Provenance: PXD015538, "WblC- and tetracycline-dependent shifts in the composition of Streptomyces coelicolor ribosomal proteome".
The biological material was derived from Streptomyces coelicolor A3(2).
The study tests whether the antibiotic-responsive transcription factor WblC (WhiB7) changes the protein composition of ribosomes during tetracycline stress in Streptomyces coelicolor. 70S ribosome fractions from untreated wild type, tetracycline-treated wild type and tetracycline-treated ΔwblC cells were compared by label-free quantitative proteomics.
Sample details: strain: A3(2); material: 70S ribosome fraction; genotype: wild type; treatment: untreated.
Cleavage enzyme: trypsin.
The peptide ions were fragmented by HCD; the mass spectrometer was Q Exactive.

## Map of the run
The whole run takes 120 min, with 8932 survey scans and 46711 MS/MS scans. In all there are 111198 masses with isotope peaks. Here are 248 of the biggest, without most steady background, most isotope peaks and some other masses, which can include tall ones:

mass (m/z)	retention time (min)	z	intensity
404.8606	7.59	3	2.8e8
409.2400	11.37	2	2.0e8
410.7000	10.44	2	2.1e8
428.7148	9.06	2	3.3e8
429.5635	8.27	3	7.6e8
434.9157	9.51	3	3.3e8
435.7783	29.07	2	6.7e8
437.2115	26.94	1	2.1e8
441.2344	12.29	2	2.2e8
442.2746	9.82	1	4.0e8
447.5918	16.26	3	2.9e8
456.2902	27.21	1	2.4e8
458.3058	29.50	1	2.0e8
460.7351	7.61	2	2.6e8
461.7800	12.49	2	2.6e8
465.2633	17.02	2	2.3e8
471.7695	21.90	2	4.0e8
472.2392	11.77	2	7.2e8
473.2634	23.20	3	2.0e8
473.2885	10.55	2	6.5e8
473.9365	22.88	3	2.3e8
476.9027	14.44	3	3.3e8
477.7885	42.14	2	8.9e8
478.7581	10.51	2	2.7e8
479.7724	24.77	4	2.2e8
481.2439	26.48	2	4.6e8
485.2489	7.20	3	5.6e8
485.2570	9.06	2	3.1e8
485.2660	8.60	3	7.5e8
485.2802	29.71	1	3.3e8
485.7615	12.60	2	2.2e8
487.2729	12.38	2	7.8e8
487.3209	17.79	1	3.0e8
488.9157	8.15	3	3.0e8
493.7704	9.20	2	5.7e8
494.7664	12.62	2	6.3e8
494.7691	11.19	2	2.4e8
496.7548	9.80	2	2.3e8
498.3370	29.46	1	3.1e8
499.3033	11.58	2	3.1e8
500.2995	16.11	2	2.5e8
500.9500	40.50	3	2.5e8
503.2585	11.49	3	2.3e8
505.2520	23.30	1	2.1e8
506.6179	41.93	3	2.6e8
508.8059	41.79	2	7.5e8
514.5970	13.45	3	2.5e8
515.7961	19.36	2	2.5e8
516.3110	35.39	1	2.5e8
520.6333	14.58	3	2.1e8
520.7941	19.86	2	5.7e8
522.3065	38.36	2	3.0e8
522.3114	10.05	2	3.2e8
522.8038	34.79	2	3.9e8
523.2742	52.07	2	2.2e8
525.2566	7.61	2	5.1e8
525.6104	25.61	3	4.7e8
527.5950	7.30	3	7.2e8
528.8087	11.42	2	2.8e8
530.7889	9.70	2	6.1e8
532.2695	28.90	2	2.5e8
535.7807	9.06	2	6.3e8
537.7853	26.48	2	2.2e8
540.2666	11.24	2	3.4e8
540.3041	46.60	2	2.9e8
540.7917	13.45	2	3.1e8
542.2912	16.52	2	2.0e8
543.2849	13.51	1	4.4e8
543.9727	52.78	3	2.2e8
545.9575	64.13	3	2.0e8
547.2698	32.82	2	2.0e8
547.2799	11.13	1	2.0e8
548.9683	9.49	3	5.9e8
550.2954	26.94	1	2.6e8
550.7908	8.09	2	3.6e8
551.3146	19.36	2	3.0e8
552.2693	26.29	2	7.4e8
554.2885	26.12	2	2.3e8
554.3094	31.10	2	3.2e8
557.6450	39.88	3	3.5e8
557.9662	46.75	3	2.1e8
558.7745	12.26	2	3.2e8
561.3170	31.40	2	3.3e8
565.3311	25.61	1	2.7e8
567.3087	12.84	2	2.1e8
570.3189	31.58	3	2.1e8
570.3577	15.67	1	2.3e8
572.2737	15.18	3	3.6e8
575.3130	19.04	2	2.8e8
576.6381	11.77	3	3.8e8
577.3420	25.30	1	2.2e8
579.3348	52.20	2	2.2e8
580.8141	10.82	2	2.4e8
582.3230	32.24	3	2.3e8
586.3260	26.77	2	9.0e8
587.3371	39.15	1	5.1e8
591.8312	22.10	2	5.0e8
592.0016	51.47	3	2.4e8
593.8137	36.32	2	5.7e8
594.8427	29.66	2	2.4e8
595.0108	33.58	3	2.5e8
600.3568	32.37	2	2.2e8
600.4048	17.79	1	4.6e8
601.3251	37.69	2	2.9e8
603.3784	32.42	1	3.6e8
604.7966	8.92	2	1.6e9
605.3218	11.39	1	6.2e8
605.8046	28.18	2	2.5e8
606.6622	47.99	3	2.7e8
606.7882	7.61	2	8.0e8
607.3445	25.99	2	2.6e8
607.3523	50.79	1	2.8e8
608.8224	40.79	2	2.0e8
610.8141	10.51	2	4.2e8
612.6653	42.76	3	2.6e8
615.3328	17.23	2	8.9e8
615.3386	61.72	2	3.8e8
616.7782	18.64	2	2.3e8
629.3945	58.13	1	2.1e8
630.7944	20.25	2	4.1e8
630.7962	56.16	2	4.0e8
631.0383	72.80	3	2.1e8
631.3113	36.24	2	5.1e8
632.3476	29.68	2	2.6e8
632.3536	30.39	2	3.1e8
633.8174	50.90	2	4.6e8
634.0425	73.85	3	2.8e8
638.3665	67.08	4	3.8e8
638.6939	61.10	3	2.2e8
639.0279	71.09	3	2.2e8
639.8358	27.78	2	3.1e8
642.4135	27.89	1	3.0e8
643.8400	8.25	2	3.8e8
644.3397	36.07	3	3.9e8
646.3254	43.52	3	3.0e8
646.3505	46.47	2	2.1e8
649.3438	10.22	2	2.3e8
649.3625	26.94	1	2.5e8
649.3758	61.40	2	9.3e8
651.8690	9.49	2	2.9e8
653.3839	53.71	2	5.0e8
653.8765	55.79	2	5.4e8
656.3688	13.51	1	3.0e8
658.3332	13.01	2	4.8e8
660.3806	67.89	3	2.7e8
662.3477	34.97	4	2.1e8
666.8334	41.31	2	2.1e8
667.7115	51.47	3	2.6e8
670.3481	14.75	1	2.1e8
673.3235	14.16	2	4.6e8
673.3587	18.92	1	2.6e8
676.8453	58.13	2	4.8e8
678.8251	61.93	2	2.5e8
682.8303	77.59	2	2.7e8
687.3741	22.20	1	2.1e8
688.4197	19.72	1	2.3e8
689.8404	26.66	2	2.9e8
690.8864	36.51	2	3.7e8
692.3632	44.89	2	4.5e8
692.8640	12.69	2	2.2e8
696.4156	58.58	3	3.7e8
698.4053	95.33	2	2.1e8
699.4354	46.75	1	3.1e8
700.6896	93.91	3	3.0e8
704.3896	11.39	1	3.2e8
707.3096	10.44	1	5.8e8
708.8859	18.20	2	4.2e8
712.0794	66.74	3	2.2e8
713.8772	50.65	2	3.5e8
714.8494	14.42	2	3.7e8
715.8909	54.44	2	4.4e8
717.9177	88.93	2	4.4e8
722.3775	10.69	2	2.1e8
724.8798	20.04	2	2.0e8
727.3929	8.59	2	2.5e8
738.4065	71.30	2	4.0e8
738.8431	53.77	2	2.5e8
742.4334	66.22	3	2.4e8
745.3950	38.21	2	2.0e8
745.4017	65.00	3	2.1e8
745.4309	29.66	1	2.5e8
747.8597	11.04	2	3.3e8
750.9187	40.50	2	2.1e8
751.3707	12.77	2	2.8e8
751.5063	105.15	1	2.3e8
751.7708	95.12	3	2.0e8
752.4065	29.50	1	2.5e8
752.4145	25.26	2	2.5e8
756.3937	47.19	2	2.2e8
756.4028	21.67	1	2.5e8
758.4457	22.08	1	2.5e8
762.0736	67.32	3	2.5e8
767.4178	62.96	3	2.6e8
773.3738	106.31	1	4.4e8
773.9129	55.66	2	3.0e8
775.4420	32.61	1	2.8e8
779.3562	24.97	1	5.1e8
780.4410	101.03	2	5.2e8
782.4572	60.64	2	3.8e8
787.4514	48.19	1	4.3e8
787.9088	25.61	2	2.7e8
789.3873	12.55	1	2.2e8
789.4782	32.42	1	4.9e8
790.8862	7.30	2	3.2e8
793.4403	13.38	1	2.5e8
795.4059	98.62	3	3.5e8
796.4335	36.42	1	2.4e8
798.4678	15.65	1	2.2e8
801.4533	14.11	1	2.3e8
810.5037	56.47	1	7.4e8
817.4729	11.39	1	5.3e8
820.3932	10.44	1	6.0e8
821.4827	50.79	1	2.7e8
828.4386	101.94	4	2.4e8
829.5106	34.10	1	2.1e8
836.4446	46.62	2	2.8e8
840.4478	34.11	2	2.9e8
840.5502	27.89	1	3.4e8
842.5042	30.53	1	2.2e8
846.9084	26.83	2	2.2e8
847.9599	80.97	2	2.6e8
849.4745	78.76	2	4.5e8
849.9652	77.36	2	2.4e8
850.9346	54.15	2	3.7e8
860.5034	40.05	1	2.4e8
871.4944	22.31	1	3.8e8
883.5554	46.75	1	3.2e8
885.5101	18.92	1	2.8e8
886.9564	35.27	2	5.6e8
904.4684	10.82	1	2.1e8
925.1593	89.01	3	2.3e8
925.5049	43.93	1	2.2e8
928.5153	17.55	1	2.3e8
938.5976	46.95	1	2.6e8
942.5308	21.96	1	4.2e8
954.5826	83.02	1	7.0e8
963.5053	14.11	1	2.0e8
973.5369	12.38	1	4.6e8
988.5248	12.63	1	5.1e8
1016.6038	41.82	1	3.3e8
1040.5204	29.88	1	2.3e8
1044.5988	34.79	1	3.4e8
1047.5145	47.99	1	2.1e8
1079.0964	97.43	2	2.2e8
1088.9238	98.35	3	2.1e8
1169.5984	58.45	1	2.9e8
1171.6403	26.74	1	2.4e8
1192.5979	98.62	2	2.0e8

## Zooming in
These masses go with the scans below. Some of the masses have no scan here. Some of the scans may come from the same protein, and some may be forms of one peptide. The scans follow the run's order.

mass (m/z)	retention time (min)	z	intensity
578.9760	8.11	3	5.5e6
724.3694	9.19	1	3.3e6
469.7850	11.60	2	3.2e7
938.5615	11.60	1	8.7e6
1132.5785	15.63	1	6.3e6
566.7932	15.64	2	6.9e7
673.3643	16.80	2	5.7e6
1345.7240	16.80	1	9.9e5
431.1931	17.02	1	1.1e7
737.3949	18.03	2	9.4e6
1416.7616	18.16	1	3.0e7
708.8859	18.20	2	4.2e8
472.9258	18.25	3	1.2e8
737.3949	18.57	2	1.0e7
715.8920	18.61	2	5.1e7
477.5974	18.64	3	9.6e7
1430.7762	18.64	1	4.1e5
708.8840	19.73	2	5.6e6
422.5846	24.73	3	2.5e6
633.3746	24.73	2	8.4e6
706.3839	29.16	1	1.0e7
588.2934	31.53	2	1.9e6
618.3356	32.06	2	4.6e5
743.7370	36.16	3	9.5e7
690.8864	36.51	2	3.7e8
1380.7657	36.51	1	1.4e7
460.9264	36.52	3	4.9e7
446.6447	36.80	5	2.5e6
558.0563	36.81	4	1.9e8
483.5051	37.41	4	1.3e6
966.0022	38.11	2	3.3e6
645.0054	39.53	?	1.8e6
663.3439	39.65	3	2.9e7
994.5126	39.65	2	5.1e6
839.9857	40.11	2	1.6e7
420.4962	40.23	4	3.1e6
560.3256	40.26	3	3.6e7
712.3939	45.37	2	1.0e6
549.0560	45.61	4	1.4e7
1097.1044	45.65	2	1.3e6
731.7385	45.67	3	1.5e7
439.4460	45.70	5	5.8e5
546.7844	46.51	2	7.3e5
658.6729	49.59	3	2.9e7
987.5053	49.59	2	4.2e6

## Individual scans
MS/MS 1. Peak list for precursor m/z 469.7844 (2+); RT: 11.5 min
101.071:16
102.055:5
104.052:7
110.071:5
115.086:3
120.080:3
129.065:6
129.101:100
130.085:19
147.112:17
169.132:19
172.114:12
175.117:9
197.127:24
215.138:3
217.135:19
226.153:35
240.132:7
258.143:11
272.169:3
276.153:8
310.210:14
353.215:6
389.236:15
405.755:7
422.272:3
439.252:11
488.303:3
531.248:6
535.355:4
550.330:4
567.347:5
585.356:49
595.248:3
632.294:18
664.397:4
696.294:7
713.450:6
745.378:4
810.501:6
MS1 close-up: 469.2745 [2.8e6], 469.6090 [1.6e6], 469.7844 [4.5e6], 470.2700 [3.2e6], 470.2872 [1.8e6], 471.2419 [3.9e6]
Peak identities: y1-H2O (129.10) | y5 (585.36) | y1-NH3 (130.09) | y1 (147.11) | a2 (101.07) | y3 (389.24) | PVL internal (310.21) | PVLE internal (439.25) | y2-H2O (258.14) | y2 (276.15) | y7^2 (405.76) | y7 (810.50) | b2 (129.07) | y6 (713.45) | imm E (102.06) | y5-H2O (567.35) | PKPVL internal (535.36) | PKPVLE internal (664.40) | b6 (550.33) | PKPV internal (422.27) | y4 (488.30)
Sequences that fit:
#1 GAPKPVLEK | 99%

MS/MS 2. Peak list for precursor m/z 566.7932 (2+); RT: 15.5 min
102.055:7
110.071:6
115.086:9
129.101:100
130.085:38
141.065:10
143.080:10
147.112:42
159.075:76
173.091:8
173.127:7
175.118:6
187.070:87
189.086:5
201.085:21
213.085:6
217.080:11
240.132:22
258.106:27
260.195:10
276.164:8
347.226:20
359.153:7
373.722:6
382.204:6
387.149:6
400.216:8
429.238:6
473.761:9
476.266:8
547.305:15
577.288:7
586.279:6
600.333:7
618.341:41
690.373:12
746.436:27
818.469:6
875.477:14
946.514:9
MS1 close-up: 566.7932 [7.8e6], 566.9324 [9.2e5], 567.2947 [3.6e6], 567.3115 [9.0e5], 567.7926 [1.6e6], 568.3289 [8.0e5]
Peak identities: y1-H2O (129.10) | b2 (187.07) | a2 (159.08) | y1 (147.11) | y6 (618.34) | y1-NH3 (130.09) | b3 (258.11) | y7 (746.44) | AE internal (201.09) | y3 (347.23) | y5 (547.31) | y8 (875.48) | ES internal (217.08) | AA internal (143.08) | y2 (260.20) | y9^2 (473.76) | y9 (946.51) | AA-CO internal (115.09) | AAEK internal (400.22) | AE-CO internal (173.09) | y4 (476.27) | a4 (359.15) | imm E (102.06) | y6-H2O (600.33) | y8-H2O^2 (429.24) | y7^2 (373.72) | b4 (387.15) | b6 (586.28) | ES-CO internal (189.09)
Sequences that fit:
#1 DAAEKAAESLK | 99%

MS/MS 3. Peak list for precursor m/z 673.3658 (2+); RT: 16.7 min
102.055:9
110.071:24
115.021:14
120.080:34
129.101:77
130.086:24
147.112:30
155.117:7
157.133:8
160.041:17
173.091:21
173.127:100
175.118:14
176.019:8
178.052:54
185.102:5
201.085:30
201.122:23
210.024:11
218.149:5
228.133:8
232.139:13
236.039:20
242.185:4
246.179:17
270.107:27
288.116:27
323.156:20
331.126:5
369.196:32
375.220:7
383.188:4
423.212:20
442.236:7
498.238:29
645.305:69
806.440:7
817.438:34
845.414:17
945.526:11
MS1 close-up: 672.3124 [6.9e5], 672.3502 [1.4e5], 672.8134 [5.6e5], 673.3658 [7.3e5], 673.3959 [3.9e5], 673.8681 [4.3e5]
Peak identities: y1-H2O (129.10) | y9 (817.44) | y1 (147.11) | b2 (201.09) | b3 (288.12) | b3-H2O (270.11) | y1-NH3 (130.09) | a2 (173.09) | y2 (246.18) | y10 (945.53) | imm E (102.06) | y3 (375.22) | b4-H2O (383.19)
Sequences that fit:
#1 AESLKGAGASVEVK | 99%

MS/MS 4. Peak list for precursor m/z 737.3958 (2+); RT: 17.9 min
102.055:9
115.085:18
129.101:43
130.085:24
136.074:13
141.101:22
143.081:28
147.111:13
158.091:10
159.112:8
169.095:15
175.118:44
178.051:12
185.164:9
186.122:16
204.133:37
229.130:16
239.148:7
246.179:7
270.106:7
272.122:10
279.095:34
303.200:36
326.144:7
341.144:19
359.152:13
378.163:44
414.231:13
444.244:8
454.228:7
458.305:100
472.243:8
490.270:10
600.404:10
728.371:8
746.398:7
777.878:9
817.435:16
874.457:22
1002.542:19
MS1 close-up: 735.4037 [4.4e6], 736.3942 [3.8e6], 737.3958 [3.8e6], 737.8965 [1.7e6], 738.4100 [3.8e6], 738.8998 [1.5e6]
Peak identities: y1-H2O (129.10) | b2 (143.08) | y1-NH3 (130.09) | y9 (874.46) | y10 (1002.54) | b4-H2O (341.14) | a2 (115.09) | y8 (817.44) | y1 (147.11) | y3-H2O (414.23) | b4 (359.15) | b3 (272.12) | imm E (102.06) | b5-H2O (454.23) | y7 (746.40) | y2 (246.18)
Sequences that fit:
#1 AAESLKGAGASVE(cam)VK | 70%
#2 anything else | 30%

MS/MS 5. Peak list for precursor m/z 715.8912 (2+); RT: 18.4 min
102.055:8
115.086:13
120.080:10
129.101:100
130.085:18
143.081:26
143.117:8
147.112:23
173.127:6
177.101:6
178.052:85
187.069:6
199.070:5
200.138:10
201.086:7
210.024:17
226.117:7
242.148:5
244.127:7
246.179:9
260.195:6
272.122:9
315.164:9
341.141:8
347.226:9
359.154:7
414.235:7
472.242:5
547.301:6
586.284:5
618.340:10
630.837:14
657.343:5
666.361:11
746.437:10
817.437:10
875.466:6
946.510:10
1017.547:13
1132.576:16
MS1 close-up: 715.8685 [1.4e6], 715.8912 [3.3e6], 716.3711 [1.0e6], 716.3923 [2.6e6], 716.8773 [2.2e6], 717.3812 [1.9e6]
Against scan 2, this peptide measures about 298.20 Da heavier. The peaks in common include that scan's y1, y2, y3, y5, y6, y7, y8 and y9.
Peak identities: y1-H2O (129.10) | y1 (147.11) | y1-NH3 (130.09) | y11 (1132.58) | y12^2 (630.84) | y10 (1017.55) | y13^2 (666.36) | y6 (618.34) | y9 (946.51) | y7 (746.44) | AKD internal (315.16) | AAE internal (272.12) | y3 (347.23) | a2 (143.12) | imm E (102.06) | AAES internal (359.15) | b4 (414.24) | y8 (875.47) | y5 (547.30) | y2 (260.20) | y13-H2O^2 (657.34)
Sequences that fit:
#1 VAKDAAEKAAESLK | 99%

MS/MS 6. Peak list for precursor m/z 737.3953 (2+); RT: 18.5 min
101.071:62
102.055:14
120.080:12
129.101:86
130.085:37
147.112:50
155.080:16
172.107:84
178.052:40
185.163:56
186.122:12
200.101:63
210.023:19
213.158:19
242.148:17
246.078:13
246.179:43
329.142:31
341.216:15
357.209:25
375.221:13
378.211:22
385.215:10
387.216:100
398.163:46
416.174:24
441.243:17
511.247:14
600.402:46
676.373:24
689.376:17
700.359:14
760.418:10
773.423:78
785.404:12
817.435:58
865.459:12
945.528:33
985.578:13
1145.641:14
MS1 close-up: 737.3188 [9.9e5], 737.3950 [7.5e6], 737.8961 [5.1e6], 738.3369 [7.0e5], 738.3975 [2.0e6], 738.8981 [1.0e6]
Against scan 3, the neutral mass is about 128.06 Da heavier. The peaks in common include scan 3's y1, y2, y3, y9 and y10. Shifted by that mass: that scan's b2 to 329.14 (b3 here), b3 to 416.17 (b4 here).
Peak identities: y1-H2O (129.10) | a2 (172.11) | b2 (200.10) | a1 (101.07) | y9 (817.44) | y1 (147.11) | b4-H2O (398.16) | y2 (246.18) | y1-NH3 (130.09) | y10 (945.53) | b3 (329.14) | y3-H2O (357.21) | b4 (416.17) | y7 (689.38) | b5-H2O (511.25) | imm E (102.06) | y12 (1145.64) | y3 (375.22) | b8 (785.40) | KG internal (186.12) | y8 (760.42)
Sequences that fit:
#1 (cam)-AAESLKGAGASVEVK | 75%
#2 anything else | 25%

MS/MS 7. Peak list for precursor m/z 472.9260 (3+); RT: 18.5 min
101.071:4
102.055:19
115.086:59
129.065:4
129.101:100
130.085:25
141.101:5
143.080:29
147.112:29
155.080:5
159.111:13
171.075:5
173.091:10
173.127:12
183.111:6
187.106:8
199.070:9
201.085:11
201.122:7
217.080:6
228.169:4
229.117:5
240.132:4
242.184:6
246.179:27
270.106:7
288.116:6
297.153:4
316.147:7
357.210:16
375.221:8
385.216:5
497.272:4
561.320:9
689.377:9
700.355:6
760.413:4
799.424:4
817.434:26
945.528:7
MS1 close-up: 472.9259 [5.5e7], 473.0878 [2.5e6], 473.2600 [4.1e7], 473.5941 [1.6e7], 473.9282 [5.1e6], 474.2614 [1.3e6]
Against scan 3, the neutral mass is about 71.04 Da heavier. Recurring here: that scan's y1, y2, y3, y9 and y10.
Peak identities: y1-H2O (129.10) | a2 (115.09) | b2 (143.08) | y1 (147.11) | y2 (246.18) | y9 (817.43) | y1-NH3 (130.09) | imm E (102.06) | y3-H2O (357.21) | SV-CO internal (159.11) | SL-CO internal (173.13) | AE internal (201.09) | AE-CO internal (173.09) | y5 (561.32) | ES-H2O internal (199.07) | y7 (689.38) | y3 (375.22) | SV internal (187.11) | SL internal (201.12) | SVE internal (316.15) | AES-H2O internal (270.11) | y10 (945.53) | AES internal (288.12) | LK internal (242.18) | SL-H2O internal (183.11) | ES internal (217.08) | VE internal (229.12) | GA-CO internal (101.07) | y8 (760.41) | y2-H2O (228.17) | GA internal (129.07) | y9-H2O (799.42)
Sequences that fit:
#1 AAESLKGAGASVEVK | 99%

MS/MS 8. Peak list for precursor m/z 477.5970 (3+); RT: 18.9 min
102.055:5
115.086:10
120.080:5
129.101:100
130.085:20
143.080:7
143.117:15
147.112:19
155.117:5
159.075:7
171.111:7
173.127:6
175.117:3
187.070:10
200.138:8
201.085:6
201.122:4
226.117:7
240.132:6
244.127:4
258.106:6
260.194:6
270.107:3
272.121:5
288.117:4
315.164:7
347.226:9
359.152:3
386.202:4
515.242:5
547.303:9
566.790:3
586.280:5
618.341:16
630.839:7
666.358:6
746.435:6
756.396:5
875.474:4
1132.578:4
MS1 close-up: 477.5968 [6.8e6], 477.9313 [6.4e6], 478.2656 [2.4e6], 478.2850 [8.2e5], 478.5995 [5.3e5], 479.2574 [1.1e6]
The same neutral mass as scan 5, in a different charge state and at about the same time. Shared peaks include scan 5's y3, y5, y6, y7, y8, y11, y12^2 and y13^2.
Peak identities: y1-H2O (129.10) | y1-NH3 (130.09) | y1 (147.11) | y6 (618.34) | a2 (143.12) | y5 (547.30) | y3 (347.23) | AKD internal (315.16) | y12^2 (630.84) | b2 (171.11) | DAA internal (258.11) | y7 (746.44) | y13^2 (666.36) | y2 (260.19) | imm E (102.06) | AAE internal (272.12) | AKDA internal (386.20) | AES internal (288.12) | y8 (875.47) | y11 (1132.58) | AAES internal (359.15) | y11^2 (566.79) | AES-H2O internal (270.11)
Sequences that fit:
#1 VAKDAAEKAAESLK | 99%

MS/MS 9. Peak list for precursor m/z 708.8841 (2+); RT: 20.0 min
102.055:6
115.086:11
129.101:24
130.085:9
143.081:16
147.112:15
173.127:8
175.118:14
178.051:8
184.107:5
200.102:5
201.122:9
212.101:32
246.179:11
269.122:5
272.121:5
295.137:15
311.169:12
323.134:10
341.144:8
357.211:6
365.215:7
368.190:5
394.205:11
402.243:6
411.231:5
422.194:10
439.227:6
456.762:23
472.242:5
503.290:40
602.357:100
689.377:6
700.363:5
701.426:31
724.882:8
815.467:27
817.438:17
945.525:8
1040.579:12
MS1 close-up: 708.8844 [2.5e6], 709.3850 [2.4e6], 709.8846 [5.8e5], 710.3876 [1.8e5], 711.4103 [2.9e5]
Same neutral mass as scan 7, at another charge. Recurring here: scan 7's b2, y1, y2, y7, y9 and y10.
Peak identities: y1-H2O (129.10) | y9 (817.44) | b2 (143.08) | y1 (147.11) | a2 (115.09) | y2 (246.18) | y1-NH3 (130.09) | y10 (945.53) | b4-H2O (341.14) | imm E (102.06) | y3-H2O (357.21) | y7 (689.38) | AGA internal (200.10) | b5 (472.24) | precursor-NH3^2 (700.36) | b3 (272.12)
Sequences that fit:
#1 AAESLKGAGASVEVK | 99%

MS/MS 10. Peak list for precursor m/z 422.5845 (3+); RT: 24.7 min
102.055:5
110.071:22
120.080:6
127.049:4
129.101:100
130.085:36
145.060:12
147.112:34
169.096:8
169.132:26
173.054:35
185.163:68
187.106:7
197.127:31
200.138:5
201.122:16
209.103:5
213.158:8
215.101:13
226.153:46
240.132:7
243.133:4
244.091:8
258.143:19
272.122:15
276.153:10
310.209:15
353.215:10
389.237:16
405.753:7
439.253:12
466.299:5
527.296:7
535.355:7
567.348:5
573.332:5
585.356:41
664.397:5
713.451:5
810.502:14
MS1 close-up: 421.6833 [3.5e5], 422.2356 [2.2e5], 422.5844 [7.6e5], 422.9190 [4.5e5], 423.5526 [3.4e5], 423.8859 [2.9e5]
Relative to scan 1, this peptide measures about 327.18 Da heavier. Recurring here: that scan's y1, y2, y3, y5, y6, y7 and y7^2.
Peak identities: y1-H2O (129.10) | a2 (185.16) | y5 (585.36) | y1-NH3 (130.09) | y1 (147.11) | y2-H2O (258.14) | y3 (389.24) | PVL internal (310.21) | VDG internal (272.12) | y7 (810.50) | b9^2 (439.25) | y2 (276.15) | b2 (213.16) | DGA internal (244.09) | y10^2 (527.30) | PKPVL internal (535.36) | y7^2 (405.75) | PKPVLE internal (664.40) | imm E (102.06) | y5-H2O (567.35) | y6 (713.45)
Sequences that fit:
#1 LVDGAPKPVLEK | 99%

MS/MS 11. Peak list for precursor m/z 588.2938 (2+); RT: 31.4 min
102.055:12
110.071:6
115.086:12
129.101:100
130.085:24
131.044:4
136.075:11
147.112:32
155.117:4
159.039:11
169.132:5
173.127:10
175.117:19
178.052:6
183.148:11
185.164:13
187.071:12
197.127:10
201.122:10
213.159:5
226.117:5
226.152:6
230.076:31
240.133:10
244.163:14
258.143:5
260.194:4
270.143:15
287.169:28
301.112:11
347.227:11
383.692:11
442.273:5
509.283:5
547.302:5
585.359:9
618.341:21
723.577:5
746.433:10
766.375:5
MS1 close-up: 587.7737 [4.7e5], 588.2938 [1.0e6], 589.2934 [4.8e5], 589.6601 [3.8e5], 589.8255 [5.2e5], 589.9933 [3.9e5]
Relative to scan 2, the neutral mass is about 43.00 Da heavier. Shared peaks include that scan's y1, y2, y3, y5, y6 and y7. Shifted by that mass: scan 2's b2 to 230.08, b3 to 301.11.
Peak identities: y1-H2O (129.10) | y1 (147.11) | b2 (230.08) | y1-NH3 (130.09) | y6 (618.34) | imm E (102.06) | y3 (347.23) | b1 (159.04) | b3 (301.11) | y7 (746.43) | y10^2 (509.28) | y5 (547.30) | a1 (131.04) | y2 (260.19)
Sequences that fit:
#1 (carb)-DAAEKAAESLK | 90%

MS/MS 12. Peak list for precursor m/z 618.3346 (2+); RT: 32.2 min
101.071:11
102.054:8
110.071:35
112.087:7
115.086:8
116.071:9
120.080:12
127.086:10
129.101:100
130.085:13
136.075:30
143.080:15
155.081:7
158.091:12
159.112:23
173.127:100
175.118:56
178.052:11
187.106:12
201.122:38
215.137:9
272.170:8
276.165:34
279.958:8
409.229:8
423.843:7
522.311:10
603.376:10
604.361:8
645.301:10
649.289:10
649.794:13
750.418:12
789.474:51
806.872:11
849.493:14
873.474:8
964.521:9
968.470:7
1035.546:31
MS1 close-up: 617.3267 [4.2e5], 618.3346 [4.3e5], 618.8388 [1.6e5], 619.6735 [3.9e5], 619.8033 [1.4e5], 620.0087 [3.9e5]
Peak identities: a2 (173.13) | y1 (175.12) | b2 (201.12) | imm H (110.07) | y9 (1035.55) | y7 (849.49) | y6 (750.42) | y1-NH3 (158.09) | y4 (522.31) | imm E (102.05) | y3 (409.23) | y5-NH3 (604.36) | y2 (272.17) | imm R-NH3 (112.09)
Sequences that fit:
#1 TVADVEVLHPR | 99%

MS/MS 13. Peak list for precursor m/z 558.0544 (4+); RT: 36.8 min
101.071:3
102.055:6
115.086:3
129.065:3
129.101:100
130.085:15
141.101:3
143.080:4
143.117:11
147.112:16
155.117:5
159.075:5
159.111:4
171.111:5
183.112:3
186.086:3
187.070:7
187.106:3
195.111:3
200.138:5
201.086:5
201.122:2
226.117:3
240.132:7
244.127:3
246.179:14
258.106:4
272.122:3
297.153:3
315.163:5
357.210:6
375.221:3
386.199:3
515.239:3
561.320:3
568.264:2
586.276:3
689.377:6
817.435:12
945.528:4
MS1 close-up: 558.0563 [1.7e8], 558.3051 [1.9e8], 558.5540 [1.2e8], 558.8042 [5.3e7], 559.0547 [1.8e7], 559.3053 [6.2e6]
Relative to scan 7, this peptide measures about 812.43 Da heavier. Recurring here: that scan's y1, y2, y3, y5, y7, y9 and y10.
Peak identities: y1-H2O (129.10) | y1 (147.11) | y1-NH3 (130.09) | y2 (246.18) | y9 (817.44) | a2 (143.12) | imm E (102.06) | y7 (689.38) | y3-H2O (357.21) | b2 (171.11) | AKD internal (315.16) | y10 (945.53) | DAA internal (258.11) | AAE internal (272.12) | AKDA internal (386.20) | y3 (375.22) | y5 (561.32) | b3-H2O^2 (141.10) | GAG internal (186.09)
Sequences that fit:
#1 VAKDAAEKAAESLKGAGASVEVK | 90%

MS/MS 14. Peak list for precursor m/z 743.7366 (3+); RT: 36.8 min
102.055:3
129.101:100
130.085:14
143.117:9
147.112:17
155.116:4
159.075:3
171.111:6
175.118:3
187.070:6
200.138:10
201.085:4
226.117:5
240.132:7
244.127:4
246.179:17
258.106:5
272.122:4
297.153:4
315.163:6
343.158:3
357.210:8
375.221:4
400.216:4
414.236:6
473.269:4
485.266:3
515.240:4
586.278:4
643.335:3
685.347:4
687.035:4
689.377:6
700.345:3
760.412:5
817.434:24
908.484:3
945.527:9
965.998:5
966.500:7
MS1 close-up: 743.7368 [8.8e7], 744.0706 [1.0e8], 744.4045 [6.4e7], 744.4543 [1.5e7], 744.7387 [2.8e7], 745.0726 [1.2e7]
Same neutral mass as scan 13, at another charge and at about the same time. Recurring here: that scan's b2, y1, y2, y3, y7, y9 and y10.
Peak identities: y1-H2O (129.10) | y9 (817.43) | y2 (246.18) | y1 (147.11) | y1-NH3 (130.09) | AK internal (200.14) | y10 (945.53) | a2 (143.12) | y3-H2O (357.21) | y20^2+i (966.50) | y7 (689.38) | b4 (414.24) | AKD internal (315.16) | DA internal (187.07) | b2 (171.11) | y20^2 (966.00) | DAA internal (258.11) | y8 (760.41) | y21^3 (687.04) | AE internal (201.09) | y3 (375.22) | KD internal (244.13) | y10^2 (473.27) | AAE internal (272.12) | y9-H2O^2 (400.22) | b7 (685.35) | imm E (102.06) | AS internal (159.08) | b5 (485.27) | y19^2 (908.48)
Sequences that fit:
#1 VAKDAAEKAAESLKGAGASVEVK | 99%

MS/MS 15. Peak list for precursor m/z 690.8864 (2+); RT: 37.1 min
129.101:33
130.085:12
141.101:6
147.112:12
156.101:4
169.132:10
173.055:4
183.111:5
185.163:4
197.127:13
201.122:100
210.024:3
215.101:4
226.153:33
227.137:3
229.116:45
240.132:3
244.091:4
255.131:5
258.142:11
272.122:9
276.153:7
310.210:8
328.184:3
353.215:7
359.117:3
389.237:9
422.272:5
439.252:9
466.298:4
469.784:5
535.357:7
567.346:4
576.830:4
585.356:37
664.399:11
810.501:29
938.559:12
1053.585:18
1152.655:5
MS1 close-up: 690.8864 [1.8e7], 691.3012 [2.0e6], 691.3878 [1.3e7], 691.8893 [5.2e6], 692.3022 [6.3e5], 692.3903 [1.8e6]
Relative to scan 10, the neutral mass is about 115.03 Da heavier. The peaks in common include scan 10's y1, y2, y3, y5 and y7. Shifted by that mass: that scan's b2 to 328.18 (b3 here).
Peak identities: a2 (201.12) | b2 (229.12) | y5 (585.36) | PK internal (226.15) | y1-H2O (129.10) | y7 (810.50) | y10 (1053.59) | PV internal (197.13) | y9 (938.56) | y1 (147.11) | y1-NH3 (130.09) | PKPVLE internal (664.40) | y2-H2O (258.14) | PV-CO internal (169.13) | y3 (389.24) | PVLE internal (439.25) | VDG internal (272.12) | PVL internal (310.21) | PKPVL internal (535.36) | y2 (276.15) | y9^2 (469.78) | PKPV internal (422.27) | y11 (1152.66) | y11^2 (576.83) | VD internal (215.10) | DGA internal (244.09) | y5-H2O (567.35) | DG internal (173.06) | b3 (328.18)
Sequences that fit:
#1 DLVDGAPKPVLEK | 99%

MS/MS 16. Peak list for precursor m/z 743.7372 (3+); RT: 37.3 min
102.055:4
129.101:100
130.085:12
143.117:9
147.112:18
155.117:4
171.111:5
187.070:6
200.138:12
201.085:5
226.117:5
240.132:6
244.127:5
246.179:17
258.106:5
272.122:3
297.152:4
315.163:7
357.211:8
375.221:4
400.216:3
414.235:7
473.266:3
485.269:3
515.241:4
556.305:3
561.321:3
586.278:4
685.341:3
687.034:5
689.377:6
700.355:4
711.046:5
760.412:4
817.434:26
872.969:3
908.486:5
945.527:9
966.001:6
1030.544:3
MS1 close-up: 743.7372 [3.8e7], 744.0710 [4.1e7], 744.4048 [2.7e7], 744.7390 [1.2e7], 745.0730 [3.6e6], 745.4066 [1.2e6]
Same neutral mass as scan 13, in a different charge state. Shared peaks include that scan's b2, y1, y2, y3, y5, y7, y9 and y10.
Peak identities: y1-H2O (129.10) | y9 (817.43) | y1 (147.11) | y2 (246.18) | y1-NH3 (130.09) | AK internal (200.14) | a2 (143.12) | y10 (945.53) | y3-H2O (357.21) | b4 (414.24) | AKD internal (315.16) | y7 (689.38) | y20^2 (966.00) | DA internal (187.07) | DAA internal (258.11) | AE internal (201.09) | y21^3 (687.03) | b2 (171.11) | KD internal (244.13) | y19^2 (908.49) | y3 (375.22) | y8 (760.41) | imm E (102.06) | AAE internal (272.12) | b5 (485.27) | y10^2 (473.27) | b7 (685.34) | b6 (556.31) | y18^2 (872.97) | y9-H2O^2 (400.22) | y5 (561.32)
Sequences that fit:
#1 VAKDAAEKAAESLKGAGASVEVK | 99%

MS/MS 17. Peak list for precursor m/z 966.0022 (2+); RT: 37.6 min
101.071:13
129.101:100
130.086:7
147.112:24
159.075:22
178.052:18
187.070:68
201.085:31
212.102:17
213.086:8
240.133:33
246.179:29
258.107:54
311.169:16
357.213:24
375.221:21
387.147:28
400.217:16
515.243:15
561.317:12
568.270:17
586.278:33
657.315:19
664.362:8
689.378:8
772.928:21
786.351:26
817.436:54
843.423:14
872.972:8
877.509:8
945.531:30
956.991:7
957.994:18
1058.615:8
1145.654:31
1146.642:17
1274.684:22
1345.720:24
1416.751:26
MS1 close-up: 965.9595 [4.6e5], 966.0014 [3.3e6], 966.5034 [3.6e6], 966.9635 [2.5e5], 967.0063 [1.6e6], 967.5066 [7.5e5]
Against scan 14, the neutral mass is about 298.20 Da lighter. Recurring here: scan 14's y1, y2, y3, y7, y9 and y10. Shifted by that mass: that scan's b5 to 187.07 (b2 here), b7 to 387.15 (b4 here).
Peak identities: y1-H2O (129.10) | b2 (187.07) | b3 (258.11) | y9 (817.44) | b6 (586.28) | AE internal (201.09) | y12 (1145.65) | y10 (945.53) | y2 (246.18) | b4 (387.15) | b8 (786.35) | y15 (1416.75) | y1 (147.11) | y3-H2O (357.21) | y14 (1345.72) | a2 (159.08) | y13 (1274.68) | y3 (375.22) | y16^2 (772.93) | b7 (657.32) | b6-H2O (568.27) | AAEK internal (400.22) | b5 (515.24) | b18^2 (843.42) | y5 (561.32) | y18^2 (872.97) | y7 (689.38) | y14-H2O^2 (664.36) | y11 (1058.62) | precursor-H2O^2 (956.99) | y1-NH3 (130.09)
Sequences that fit:
#1 DAAEKAAESLKGAGASVEVK | 99%

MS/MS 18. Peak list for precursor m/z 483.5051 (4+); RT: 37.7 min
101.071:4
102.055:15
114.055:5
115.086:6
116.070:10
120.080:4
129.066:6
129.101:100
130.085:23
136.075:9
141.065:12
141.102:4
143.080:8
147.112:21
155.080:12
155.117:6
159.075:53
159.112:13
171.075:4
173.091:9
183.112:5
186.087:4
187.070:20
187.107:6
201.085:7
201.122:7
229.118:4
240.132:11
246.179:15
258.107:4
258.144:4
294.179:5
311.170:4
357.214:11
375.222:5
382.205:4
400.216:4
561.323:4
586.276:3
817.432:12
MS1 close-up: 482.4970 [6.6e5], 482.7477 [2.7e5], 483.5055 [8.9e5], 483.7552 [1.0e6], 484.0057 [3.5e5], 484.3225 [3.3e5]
The same neutral mass as scan 17, in a different charge state and at about the same time. Recurring here: that scan's b2, b3, b6, y1, y2, y3, y5 and y9.
Peak identities: y1-H2O (129.10) | a2 (159.08) | y1-NH3 (130.09) | y1 (147.11) | b2 (187.07) | imm E (102.06) | y2 (246.18) | y9 (817.43) | y3-H2O (357.21) | ASV-H2O internal (240.13) | y3 (375.22) | y5 (561.32) | b3 (258.11) | GAG internal (186.09) | y9-H2O^2 (400.22) | ASV internal (258.14) | b6 (586.28)
Sequences that fit:
#1 DAAEKAAESLKGAGASVEVK | 90%

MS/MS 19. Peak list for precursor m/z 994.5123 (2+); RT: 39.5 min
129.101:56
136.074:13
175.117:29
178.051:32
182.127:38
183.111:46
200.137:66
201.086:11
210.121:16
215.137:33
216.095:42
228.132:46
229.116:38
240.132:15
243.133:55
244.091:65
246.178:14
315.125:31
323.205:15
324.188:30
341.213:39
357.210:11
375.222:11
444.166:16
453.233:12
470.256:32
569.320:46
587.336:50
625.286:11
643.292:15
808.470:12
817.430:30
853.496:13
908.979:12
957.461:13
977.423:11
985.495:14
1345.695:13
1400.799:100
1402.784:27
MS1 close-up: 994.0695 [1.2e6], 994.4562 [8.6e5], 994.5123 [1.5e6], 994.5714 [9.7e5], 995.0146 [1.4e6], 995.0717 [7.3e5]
Peak identities: b2 (244.09) | y1-H2O (129.10) | a2 (216.10) | b3 (315.13) | y9 (817.43) | b4 (444.17) | b6 (643.29) | y2 (246.18) | precursor-H2O^2 (985.50) | y3 (375.22) | b6-H2O (625.29) | y3-H2O (357.21)
Sequences that fit:
#1 (cam)-DAAEKAAESLKGAGASVEVK | 20%
#2 D(cam)AAEKAAESLKGAGASVEVK | 10%
#3 anything else | 70%
The fragments leave the site open.

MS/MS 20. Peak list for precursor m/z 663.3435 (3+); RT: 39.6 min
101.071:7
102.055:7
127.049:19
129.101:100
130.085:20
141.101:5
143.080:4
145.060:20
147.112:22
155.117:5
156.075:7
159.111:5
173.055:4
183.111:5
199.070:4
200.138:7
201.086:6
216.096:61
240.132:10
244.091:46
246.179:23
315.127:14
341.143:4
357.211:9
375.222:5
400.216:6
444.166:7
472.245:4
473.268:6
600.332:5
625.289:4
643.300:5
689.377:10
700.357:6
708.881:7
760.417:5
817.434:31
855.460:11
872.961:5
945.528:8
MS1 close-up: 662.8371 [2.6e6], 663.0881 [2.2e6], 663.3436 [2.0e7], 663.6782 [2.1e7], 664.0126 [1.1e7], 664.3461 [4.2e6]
Relative to scan 18, the neutral mass is about 57.02 Da heavier. Recurring here: that scan's y1, y2, y3 and y9. Shifted by that mass: scan 18's b2 to 244.09, b3 to 315.13, b6 to 643.30.
Peak identities: y1-H2O (129.10) | a2 (216.10) | b2 (244.09) | y9 (817.43) | y2 (246.18) | y1 (147.11) | y1-NH3 (130.09) | a1 (145.06) | b3 (315.13) | y7 (689.38) | y3-H2O (357.21) | y10 (945.53) | imm E (102.06) | KA internal (200.14) | b4 (444.17) | y15^2 (708.88) | y10^2 (473.27) | y9-H2O^2 (400.22) | AE internal (201.09) | b6 (643.30) | y8 (760.42) | y3 (375.22) | y18^2 (872.96) | b1 (173.06) | AA internal (143.08) | b6-H2O (625.29)
Sequences that fit:
#1 (cam)-DAAEKAAESLKGAGASVEVK | 90%

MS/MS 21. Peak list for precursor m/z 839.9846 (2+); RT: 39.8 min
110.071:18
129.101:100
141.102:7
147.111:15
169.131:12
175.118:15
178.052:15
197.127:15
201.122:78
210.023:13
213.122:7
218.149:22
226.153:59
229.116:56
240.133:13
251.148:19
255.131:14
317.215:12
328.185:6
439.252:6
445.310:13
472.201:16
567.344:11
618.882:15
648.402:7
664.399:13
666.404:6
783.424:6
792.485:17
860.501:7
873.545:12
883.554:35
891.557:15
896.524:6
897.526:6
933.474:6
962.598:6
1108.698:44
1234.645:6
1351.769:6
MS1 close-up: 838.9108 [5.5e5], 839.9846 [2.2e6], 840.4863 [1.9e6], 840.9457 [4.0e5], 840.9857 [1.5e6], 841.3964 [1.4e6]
Relative to scan 15, the neutral mass is about 298.20 Da heavier. The peaks in common include that scan's b2, b3 and y1. Moved by the same mass, divided by the ion's charge: that scan's y5 to 883.55 (y8 here), y7 to 1108.70 (y10 here), y9^2 to 618.88 (y12^2 here).
Peak identities: y1-H2O (129.10) | a2 (201.12) | PK internal (226.15) | b2 (229.12) | y10 (1108.70) | y8 (883.55) | y2 (218.15) | PV internal (197.13) | y12^2 (618.88) | y1 (147.11) | PKPVLE internal (664.40) | y4 (445.31) | PV-CO internal (169.13) | y3 (317.22) | PVLEK internal (567.34) | b3 (328.19) | PVLE internal (439.25)
Sequences that fit:
#1 DLVDGAPKPVLEKVAK | 99%

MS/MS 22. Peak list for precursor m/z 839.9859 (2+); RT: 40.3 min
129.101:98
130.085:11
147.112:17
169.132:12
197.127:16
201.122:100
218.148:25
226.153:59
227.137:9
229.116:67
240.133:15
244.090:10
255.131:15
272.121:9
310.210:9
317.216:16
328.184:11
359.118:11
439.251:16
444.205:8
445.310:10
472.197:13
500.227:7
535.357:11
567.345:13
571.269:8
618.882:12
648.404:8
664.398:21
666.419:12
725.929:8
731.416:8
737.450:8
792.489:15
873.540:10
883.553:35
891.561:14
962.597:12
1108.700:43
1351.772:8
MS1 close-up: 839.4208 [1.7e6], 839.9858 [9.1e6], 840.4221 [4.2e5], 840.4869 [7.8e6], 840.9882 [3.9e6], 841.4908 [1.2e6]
Same precursor as scan 21. Shared peaks include scan 21's b3, y1, y2, y3, y4, y8, y10 and y12^2.
Peak identities: a2 (201.12) | y1-H2O (129.10) | b2 (229.12) | PK internal (226.15) | y10 (1108.70) | y8 (883.55) | y2 (218.15) | PKPVLE internal (664.40) | y1 (147.11) | y3 (317.22) | PV internal (197.13) | PVLE internal (439.25) | PVLEK internal (567.35) | y12^2 (618.88) | PV-CO internal (169.13) | PKPVL internal (535.36) | b3 (328.18) | y1-NH3 (130.09) | DGA internal (244.09) | y4 (445.31) | PVL internal (310.21) | VDG internal (272.12) | b14^2 (731.42) | b6 (571.27) | y13 (1351.77) | y14^2 (725.93) | b5 (500.23)
Sequences that fit:
#1 DLVDGAPKPVLEKVAK | 99%

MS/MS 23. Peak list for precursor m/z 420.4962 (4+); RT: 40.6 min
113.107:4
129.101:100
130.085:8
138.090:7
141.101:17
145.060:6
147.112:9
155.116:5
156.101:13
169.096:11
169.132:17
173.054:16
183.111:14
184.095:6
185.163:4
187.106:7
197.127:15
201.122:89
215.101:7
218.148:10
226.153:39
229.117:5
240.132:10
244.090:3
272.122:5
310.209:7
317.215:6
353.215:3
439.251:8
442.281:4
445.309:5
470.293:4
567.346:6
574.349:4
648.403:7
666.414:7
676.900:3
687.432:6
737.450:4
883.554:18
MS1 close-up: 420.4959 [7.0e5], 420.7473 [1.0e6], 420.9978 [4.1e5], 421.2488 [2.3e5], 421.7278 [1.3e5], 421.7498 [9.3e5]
The same neutral mass as scan 21, in a different charge state. The peaks in common include that scan's b2, y1, y2, y3, y4 and y8.
Peak identities: y1-H2O (129.10) | a2 (201.12) | y8 (883.55) | y2 (218.15) | y1 (147.11) | PVLE internal (439.25) | y1-NH3 (130.09) | PVLEKV internal (666.41) | PVL internal (310.21) | y3 (317.22) | PVLEK internal (567.35) | y6 (687.43) | VDG internal (272.12) | b2 (229.12) | y4 (445.31) | VLEK internal (470.29) | y5 (574.35) | y8^2 (442.28) | DGA internal (244.09)
Sequences that fit:
#1 DLVDGAPKPVLEKVAK | 99%

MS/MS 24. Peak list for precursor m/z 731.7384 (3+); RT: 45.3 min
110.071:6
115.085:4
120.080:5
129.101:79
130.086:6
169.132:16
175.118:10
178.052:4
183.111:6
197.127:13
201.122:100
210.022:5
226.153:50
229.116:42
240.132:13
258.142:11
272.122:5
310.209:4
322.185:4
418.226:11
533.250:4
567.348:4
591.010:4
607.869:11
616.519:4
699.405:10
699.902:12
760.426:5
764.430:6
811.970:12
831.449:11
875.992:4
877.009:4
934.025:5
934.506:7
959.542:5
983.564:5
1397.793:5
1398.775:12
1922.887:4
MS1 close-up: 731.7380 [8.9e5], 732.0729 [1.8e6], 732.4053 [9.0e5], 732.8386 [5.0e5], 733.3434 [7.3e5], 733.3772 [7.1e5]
Compared with scan 22, the neutral mass is about 514.24 Da heavier. Recurring here: scan 22's b2. Shifted by that mass, divided by the ion's charge: scan 22's y3 to 831.45 (y8 here), y4 to 959.54 (y9 here), y8 to 1397.79 (y13 here), y12^2 to 875.99 (y17^2 here).
Peak identities: a2 (201.12) | y1-H2O (129.10) | PK internal (226.15) | b2 (229.12) | PV-CO internal (169.13) | PV internal (197.13) | y15^2 (811.97) | y2-H2O (258.14) | y4 (418.23) | y8 (831.45) | y1-NH3 (130.09) | VDG internal (272.12) | y13 (1397.79) | y9 (959.54) | y5 (533.25) | y17^2 (875.99) | PVLEK internal (567.35) | PVL internal (310.21)
Sequences that fit:
#1 DLVDGAPKPVLEKVAKDAAEK | 90%

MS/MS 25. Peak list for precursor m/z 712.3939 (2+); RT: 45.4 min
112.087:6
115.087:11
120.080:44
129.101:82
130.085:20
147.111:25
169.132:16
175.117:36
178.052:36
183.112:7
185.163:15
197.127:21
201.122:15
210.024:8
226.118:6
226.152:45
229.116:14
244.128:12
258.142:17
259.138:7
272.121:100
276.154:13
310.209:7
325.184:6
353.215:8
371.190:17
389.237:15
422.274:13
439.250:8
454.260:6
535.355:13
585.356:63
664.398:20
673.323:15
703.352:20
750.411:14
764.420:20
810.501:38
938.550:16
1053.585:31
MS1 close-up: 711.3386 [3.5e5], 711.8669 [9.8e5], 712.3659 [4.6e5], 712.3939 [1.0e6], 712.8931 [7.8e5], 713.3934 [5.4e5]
Against scan 15, the neutral mass is about 43.02 Da heavier. The peaks in common include scan 15's y1, y2, y3, y5, y7, y9 and y10. Shifted by that mass: that scan's b3 to 371.19.
Peak identities: b2 (272.12) | y1-H2O (129.10) | y5 (585.36) | PK internal (226.15) | y7 (810.50) | y10 (1053.59) | y1 (147.11) | PV internal (197.13) | PKPVLE internal (664.40) | y1-NH3 (130.09) | y2-H2O (258.14) | b3 (371.19) | y9 (938.55) | PV-CO internal (169.13) | y3 (389.24) | y2 (276.15) | PKPV internal (422.27) | PKPVL internal (535.36) | a2 (244.13) | PVLE internal (439.25) | PVL internal (310.21) | GAP internal (226.12)
Sequences that fit:
#1 (carb)-DLVDGAPKPVLEK | 80%
#2 anything else | 20%

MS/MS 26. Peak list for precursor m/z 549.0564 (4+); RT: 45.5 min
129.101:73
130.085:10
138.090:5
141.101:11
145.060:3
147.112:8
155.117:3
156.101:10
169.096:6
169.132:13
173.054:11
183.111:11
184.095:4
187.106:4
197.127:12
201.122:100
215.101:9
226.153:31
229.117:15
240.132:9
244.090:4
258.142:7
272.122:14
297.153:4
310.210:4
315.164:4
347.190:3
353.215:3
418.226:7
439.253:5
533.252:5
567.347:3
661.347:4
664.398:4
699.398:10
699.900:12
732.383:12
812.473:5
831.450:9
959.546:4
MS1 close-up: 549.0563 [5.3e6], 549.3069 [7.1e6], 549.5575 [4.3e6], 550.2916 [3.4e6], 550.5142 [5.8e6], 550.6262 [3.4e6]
The same neutral mass as scan 24, in a different charge state and at about the same time. The peaks in common include scan 24's b2, y4, y5, y8 and y9.
Peak identities: a2 (201.12) | y1-H2O (129.10) | PK internal (226.15) | b2 (229.12) | VDG internal (272.12) | PV-CO internal (169.13) | PV internal (197.13) | y13^2+i (699.90) | y7 (732.38) | DG internal (173.05) | AP-CO internal (141.10) | y13^2 (699.40) | y1-NH3 (130.09) | y8 (831.45) | VD internal (215.10) | y1 (147.11) | y4 (418.23) | y2-H2O (258.14) | AP internal (169.10) | PVLE internal (439.25) | y5 (533.25) | PVL internal (310.21) | y6 (661.35) | VD-CO internal (187.11) | PKPVLE internal (664.40) | AKD internal (315.16) | y9 (959.55) | DGA internal (244.09) | y3 (347.19) | PVLEK internal (567.35) | DG-CO internal (145.06)
Sequences that fit:
#1 DLVDGAPKPVLEKVAKDAAEK | 99%

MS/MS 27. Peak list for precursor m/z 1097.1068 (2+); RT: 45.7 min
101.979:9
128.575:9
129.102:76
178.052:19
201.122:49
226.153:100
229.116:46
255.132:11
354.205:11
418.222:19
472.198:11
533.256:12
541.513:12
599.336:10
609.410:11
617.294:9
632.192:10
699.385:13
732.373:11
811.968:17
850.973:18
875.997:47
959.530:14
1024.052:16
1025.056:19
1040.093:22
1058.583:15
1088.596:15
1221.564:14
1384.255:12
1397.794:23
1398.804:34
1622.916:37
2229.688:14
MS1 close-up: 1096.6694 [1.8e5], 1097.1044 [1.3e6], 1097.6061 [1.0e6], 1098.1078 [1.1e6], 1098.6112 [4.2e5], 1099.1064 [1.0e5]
Same neutral mass as scan 26, in a different charge state and at about the same time. Recurring here: scan 26's b2, y4, y5, y7 and y13^2.
Peak identities: y1-H2O (129.10) | a2 (201.12) | y17^2 (876.00) | b2 (229.12) | y15 (1622.92) | y13+i (1398.80) | y13 (1397.79) | y4 (418.22) | y15^2 (811.97) | b20^2 (1024.05) | y10 (1088.60) | b19^2 (959.53) | y13^2 (699.39) | y5 (533.26) | y7 (732.37)
Sequences that fit:
#1 DLVDGAPKPVLEKVAKDAAEK | 90%

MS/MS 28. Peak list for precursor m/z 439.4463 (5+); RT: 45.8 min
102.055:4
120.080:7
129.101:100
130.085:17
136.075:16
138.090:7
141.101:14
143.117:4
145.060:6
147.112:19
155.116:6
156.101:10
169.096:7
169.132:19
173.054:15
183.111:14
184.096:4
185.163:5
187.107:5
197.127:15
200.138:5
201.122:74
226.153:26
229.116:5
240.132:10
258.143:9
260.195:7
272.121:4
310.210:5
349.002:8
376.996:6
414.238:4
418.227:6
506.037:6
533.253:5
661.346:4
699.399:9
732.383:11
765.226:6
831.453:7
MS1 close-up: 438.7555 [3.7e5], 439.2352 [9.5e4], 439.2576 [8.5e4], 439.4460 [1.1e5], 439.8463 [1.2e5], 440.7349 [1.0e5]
Same neutral mass as scan 26, at another charge and at about the same time. Shared peaks include scan 26's b2, y1, y4, y5, y6, y7, y8 and y13^2.
Peak identities: y1-H2O (129.10) | a2 (201.12) | y1 (147.11) | y1-NH3 (130.09) | y7 (732.38) | y13^2 (699.40) | y2-H2O (258.14) | y8 (831.45) | y4 (418.23) | y5 (533.25) | PVL internal (310.21) | b2 (229.12) | y6 (661.35) | VDG internal (272.12) | imm E (102.06)
Sequences that fit:
#1 DLVDGAPKPVLEKVAKDAAEK | 90%

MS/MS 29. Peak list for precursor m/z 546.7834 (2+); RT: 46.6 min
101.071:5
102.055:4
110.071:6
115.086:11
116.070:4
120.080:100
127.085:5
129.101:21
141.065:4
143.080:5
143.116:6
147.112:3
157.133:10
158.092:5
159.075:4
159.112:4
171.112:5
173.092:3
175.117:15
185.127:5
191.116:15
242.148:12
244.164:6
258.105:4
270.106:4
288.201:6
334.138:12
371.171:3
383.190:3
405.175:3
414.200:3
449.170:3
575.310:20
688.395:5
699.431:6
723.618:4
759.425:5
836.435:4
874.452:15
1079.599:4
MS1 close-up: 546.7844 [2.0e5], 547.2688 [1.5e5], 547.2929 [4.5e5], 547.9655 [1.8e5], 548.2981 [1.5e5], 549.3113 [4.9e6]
Peak identities: imm F (120.08) | y5 (575.31) | a2 (191.12) | y1 (175.12) | y8 (874.45) | b3 (334.14) | ALG internal (242.15) | AL-CO internal (157.13) | y2 (288.20) | LG-CO internal (143.12) | LG internal (171.11) | AL internal (185.13) | y6 (688.40) | y1-NH3 (158.09) | y7 (759.43) | GT-H2O internal (141.07) | imm E (102.06) | GT internal (159.08) | ADA internal (258.11) | b4 (405.18)
Sequences that fit:
#1 FADALGTELR | 99%

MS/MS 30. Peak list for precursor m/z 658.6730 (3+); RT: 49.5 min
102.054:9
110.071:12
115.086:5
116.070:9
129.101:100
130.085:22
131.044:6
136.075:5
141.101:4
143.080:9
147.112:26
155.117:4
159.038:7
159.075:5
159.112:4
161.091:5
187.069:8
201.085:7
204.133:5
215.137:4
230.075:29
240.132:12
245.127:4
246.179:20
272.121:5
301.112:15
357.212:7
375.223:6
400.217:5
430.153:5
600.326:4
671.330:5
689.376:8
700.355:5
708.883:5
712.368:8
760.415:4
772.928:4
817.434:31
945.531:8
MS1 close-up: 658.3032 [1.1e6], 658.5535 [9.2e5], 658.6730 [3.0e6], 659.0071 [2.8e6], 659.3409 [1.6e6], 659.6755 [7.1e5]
Compared with scan 20, this peptide measures about 14.01 Da lighter. Shared peaks include scan 20's y1, y2, y3, y7, y8, y9, y10 and y15^2. Moved by the same mass: that scan's b1 to 159.04, b2 to 230.08, b3 to 301.11, b4 to 430.15.
Peak identities: y1-H2O (129.10) | y9 (817.43) | b2 (230.08) | y1 (147.11) | y1-NH3 (130.09) | y2 (246.18) | b3 (301.11) | imm E (102.05) | AA internal (143.08) | y10 (945.53) | y7 (689.38) | b1 (159.04) | y3-H2O (357.21) | AE internal (201.09) | y3 (375.22) | a1 (131.04) | y9-H2O^2 (400.22) | AS internal (159.08) | b4 (430.15) | AAE internal (272.12) | AA-CO internal (115.09) | y15^2 (708.88) | y16^2 (772.93) | y8 (760.42)
Sequences that fit:
#1 (carb)-DAAEKAAESLKGAGASVEVK | 90%

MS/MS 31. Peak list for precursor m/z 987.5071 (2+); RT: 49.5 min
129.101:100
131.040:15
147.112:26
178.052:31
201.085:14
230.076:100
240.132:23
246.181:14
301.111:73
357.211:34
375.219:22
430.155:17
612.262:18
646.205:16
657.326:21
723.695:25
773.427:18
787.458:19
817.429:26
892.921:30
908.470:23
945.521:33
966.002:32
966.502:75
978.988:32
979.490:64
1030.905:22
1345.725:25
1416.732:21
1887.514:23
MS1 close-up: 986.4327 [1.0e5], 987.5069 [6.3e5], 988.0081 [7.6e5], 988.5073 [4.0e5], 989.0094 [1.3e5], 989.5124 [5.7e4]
Peak identities: b2 (230.08) | y1-H2O (129.10) | b3 (301.11) | precursor-NH3^2+i (979.49) | y3-H2O (357.21) | y10 (945.52) | precursor-NH3^2 (978.99) | y1 (147.11) | y9 (817.43) | y14 (1345.73) | y19^2 (908.47) | y3 (375.22) | y15 (1416.73) | b6-NH3 (612.26) | b4 (430.16) | AE internal (201.09) | y2 (246.18)
Sequences that fit:
#1 (carb)-DAAEKAAESLKGAGASVEVK | 40%
#2 anything else | 60%

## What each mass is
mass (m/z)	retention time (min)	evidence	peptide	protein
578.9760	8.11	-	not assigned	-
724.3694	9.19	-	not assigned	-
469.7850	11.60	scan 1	GAPKPVLEK	rplL
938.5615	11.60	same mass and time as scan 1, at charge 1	GAPKPVLEK	rplL
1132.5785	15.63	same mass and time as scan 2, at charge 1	DAAEKAAESLK	rplL
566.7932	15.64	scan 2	DAAEKAAESLK	rplL
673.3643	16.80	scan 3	AESLKGAGASVEVK	rplL
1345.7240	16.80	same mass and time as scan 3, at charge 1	AESLKGAGASVEVK	rplL
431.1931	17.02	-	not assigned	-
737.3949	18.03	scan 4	AAESLKGAGASVE(cam)VK (uncertain)	rplL, if the peptide is right
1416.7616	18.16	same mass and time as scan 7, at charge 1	AAESLKGAGASVEVK	rplL
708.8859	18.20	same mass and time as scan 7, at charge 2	AAESLKGAGASVEVK	rplL
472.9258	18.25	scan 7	AAESLKGAGASVEVK	rplL
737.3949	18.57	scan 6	(cam)-AAESLKGAGASVEVK (uncertain)	rplL, if the peptide is right
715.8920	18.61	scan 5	VAKDAAEKAAESLK	rplL
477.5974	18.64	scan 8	VAKDAAEKAAESLK	rplL
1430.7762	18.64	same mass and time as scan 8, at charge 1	VAKDAAEKAAESLK	rplL
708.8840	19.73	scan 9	AAESLKGAGASVEVK	rplL
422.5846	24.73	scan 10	LVDGAPKPVLEK	rplL
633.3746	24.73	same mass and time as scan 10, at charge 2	LVDGAPKPVLEK	rplL
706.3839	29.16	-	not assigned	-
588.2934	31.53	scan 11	(carb)-DAAEKAAESLK	rplL
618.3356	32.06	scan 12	TVADVEVLHPR	mutM
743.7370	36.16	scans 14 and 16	VAKDAAEKAAESLKGAGASVEVK	rplL
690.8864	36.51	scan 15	DLVDGAPKPVLEK	rplL
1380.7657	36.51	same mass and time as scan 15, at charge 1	DLVDGAPKPVLEK	rplL
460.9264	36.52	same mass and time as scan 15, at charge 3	DLVDGAPKPVLEK	rplL
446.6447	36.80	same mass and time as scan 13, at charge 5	VAKDAAEKAAESLKGAGASVEVK	rplL
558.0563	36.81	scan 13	VAKDAAEKAAESLKGAGASVEVK	rplL
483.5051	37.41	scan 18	DAAEKAAESLKGAGASVEVK	rplL
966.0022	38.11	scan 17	DAAEKAAESLKGAGASVEVK	rplL
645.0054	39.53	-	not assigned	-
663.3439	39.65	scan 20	(cam)-DAAEKAAESLKGAGASVEVK	rplL
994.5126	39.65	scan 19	(cam)-DAAEKAAESLKGAGASVEVK (only a guess)	rplL, if the peptide is right
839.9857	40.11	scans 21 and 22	DLVDGAPKPVLEKVAK	rplL
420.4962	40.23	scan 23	DLVDGAPKPVLEKVAK	rplL
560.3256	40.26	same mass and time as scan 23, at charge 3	DLVDGAPKPVLEKVAK	rplL
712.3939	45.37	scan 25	(carb)-DLVDGAPKPVLEK (uncertain)	rplL, if the peptide is right
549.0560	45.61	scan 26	DLVDGAPKPVLEKVAKDAAEK	rplL
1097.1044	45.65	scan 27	DLVDGAPKPVLEKVAKDAAEK	rplL
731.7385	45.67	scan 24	DLVDGAPKPVLEKVAKDAAEK	rplL
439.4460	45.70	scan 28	DLVDGAPKPVLEKVAKDAAEK	rplL
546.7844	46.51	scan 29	FADALGTELR	mutM
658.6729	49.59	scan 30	(carb)-DAAEKAAESLKGAGASVEVK	rplL
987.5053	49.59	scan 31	(carb)-DAAEKAAESLKGAGASVEVK (only a guess)	rplL, if the peptide is right

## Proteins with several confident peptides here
- Scans 1, 2, 3, 5, 7, 8, 9, 10, 11, 13, 14, 15, 16, 17, 18, 20, 21, 22, 23, 24, 26, 27, 28 and 30: 11 peptides of Large ribosomal subunit protein bL12 (rplL, P41102). These scans cover residues 92-127 of its 127 residues. Scans 4, 6, 19, 25 and 31 may belong here too.
- Scans 12 and 29: 2 peptides of Formamidopyrimidine-DNA glycosylase (mutM, Q9ZBQ6). These scans cover residues 22-32 and 103-112 of its 286 residues.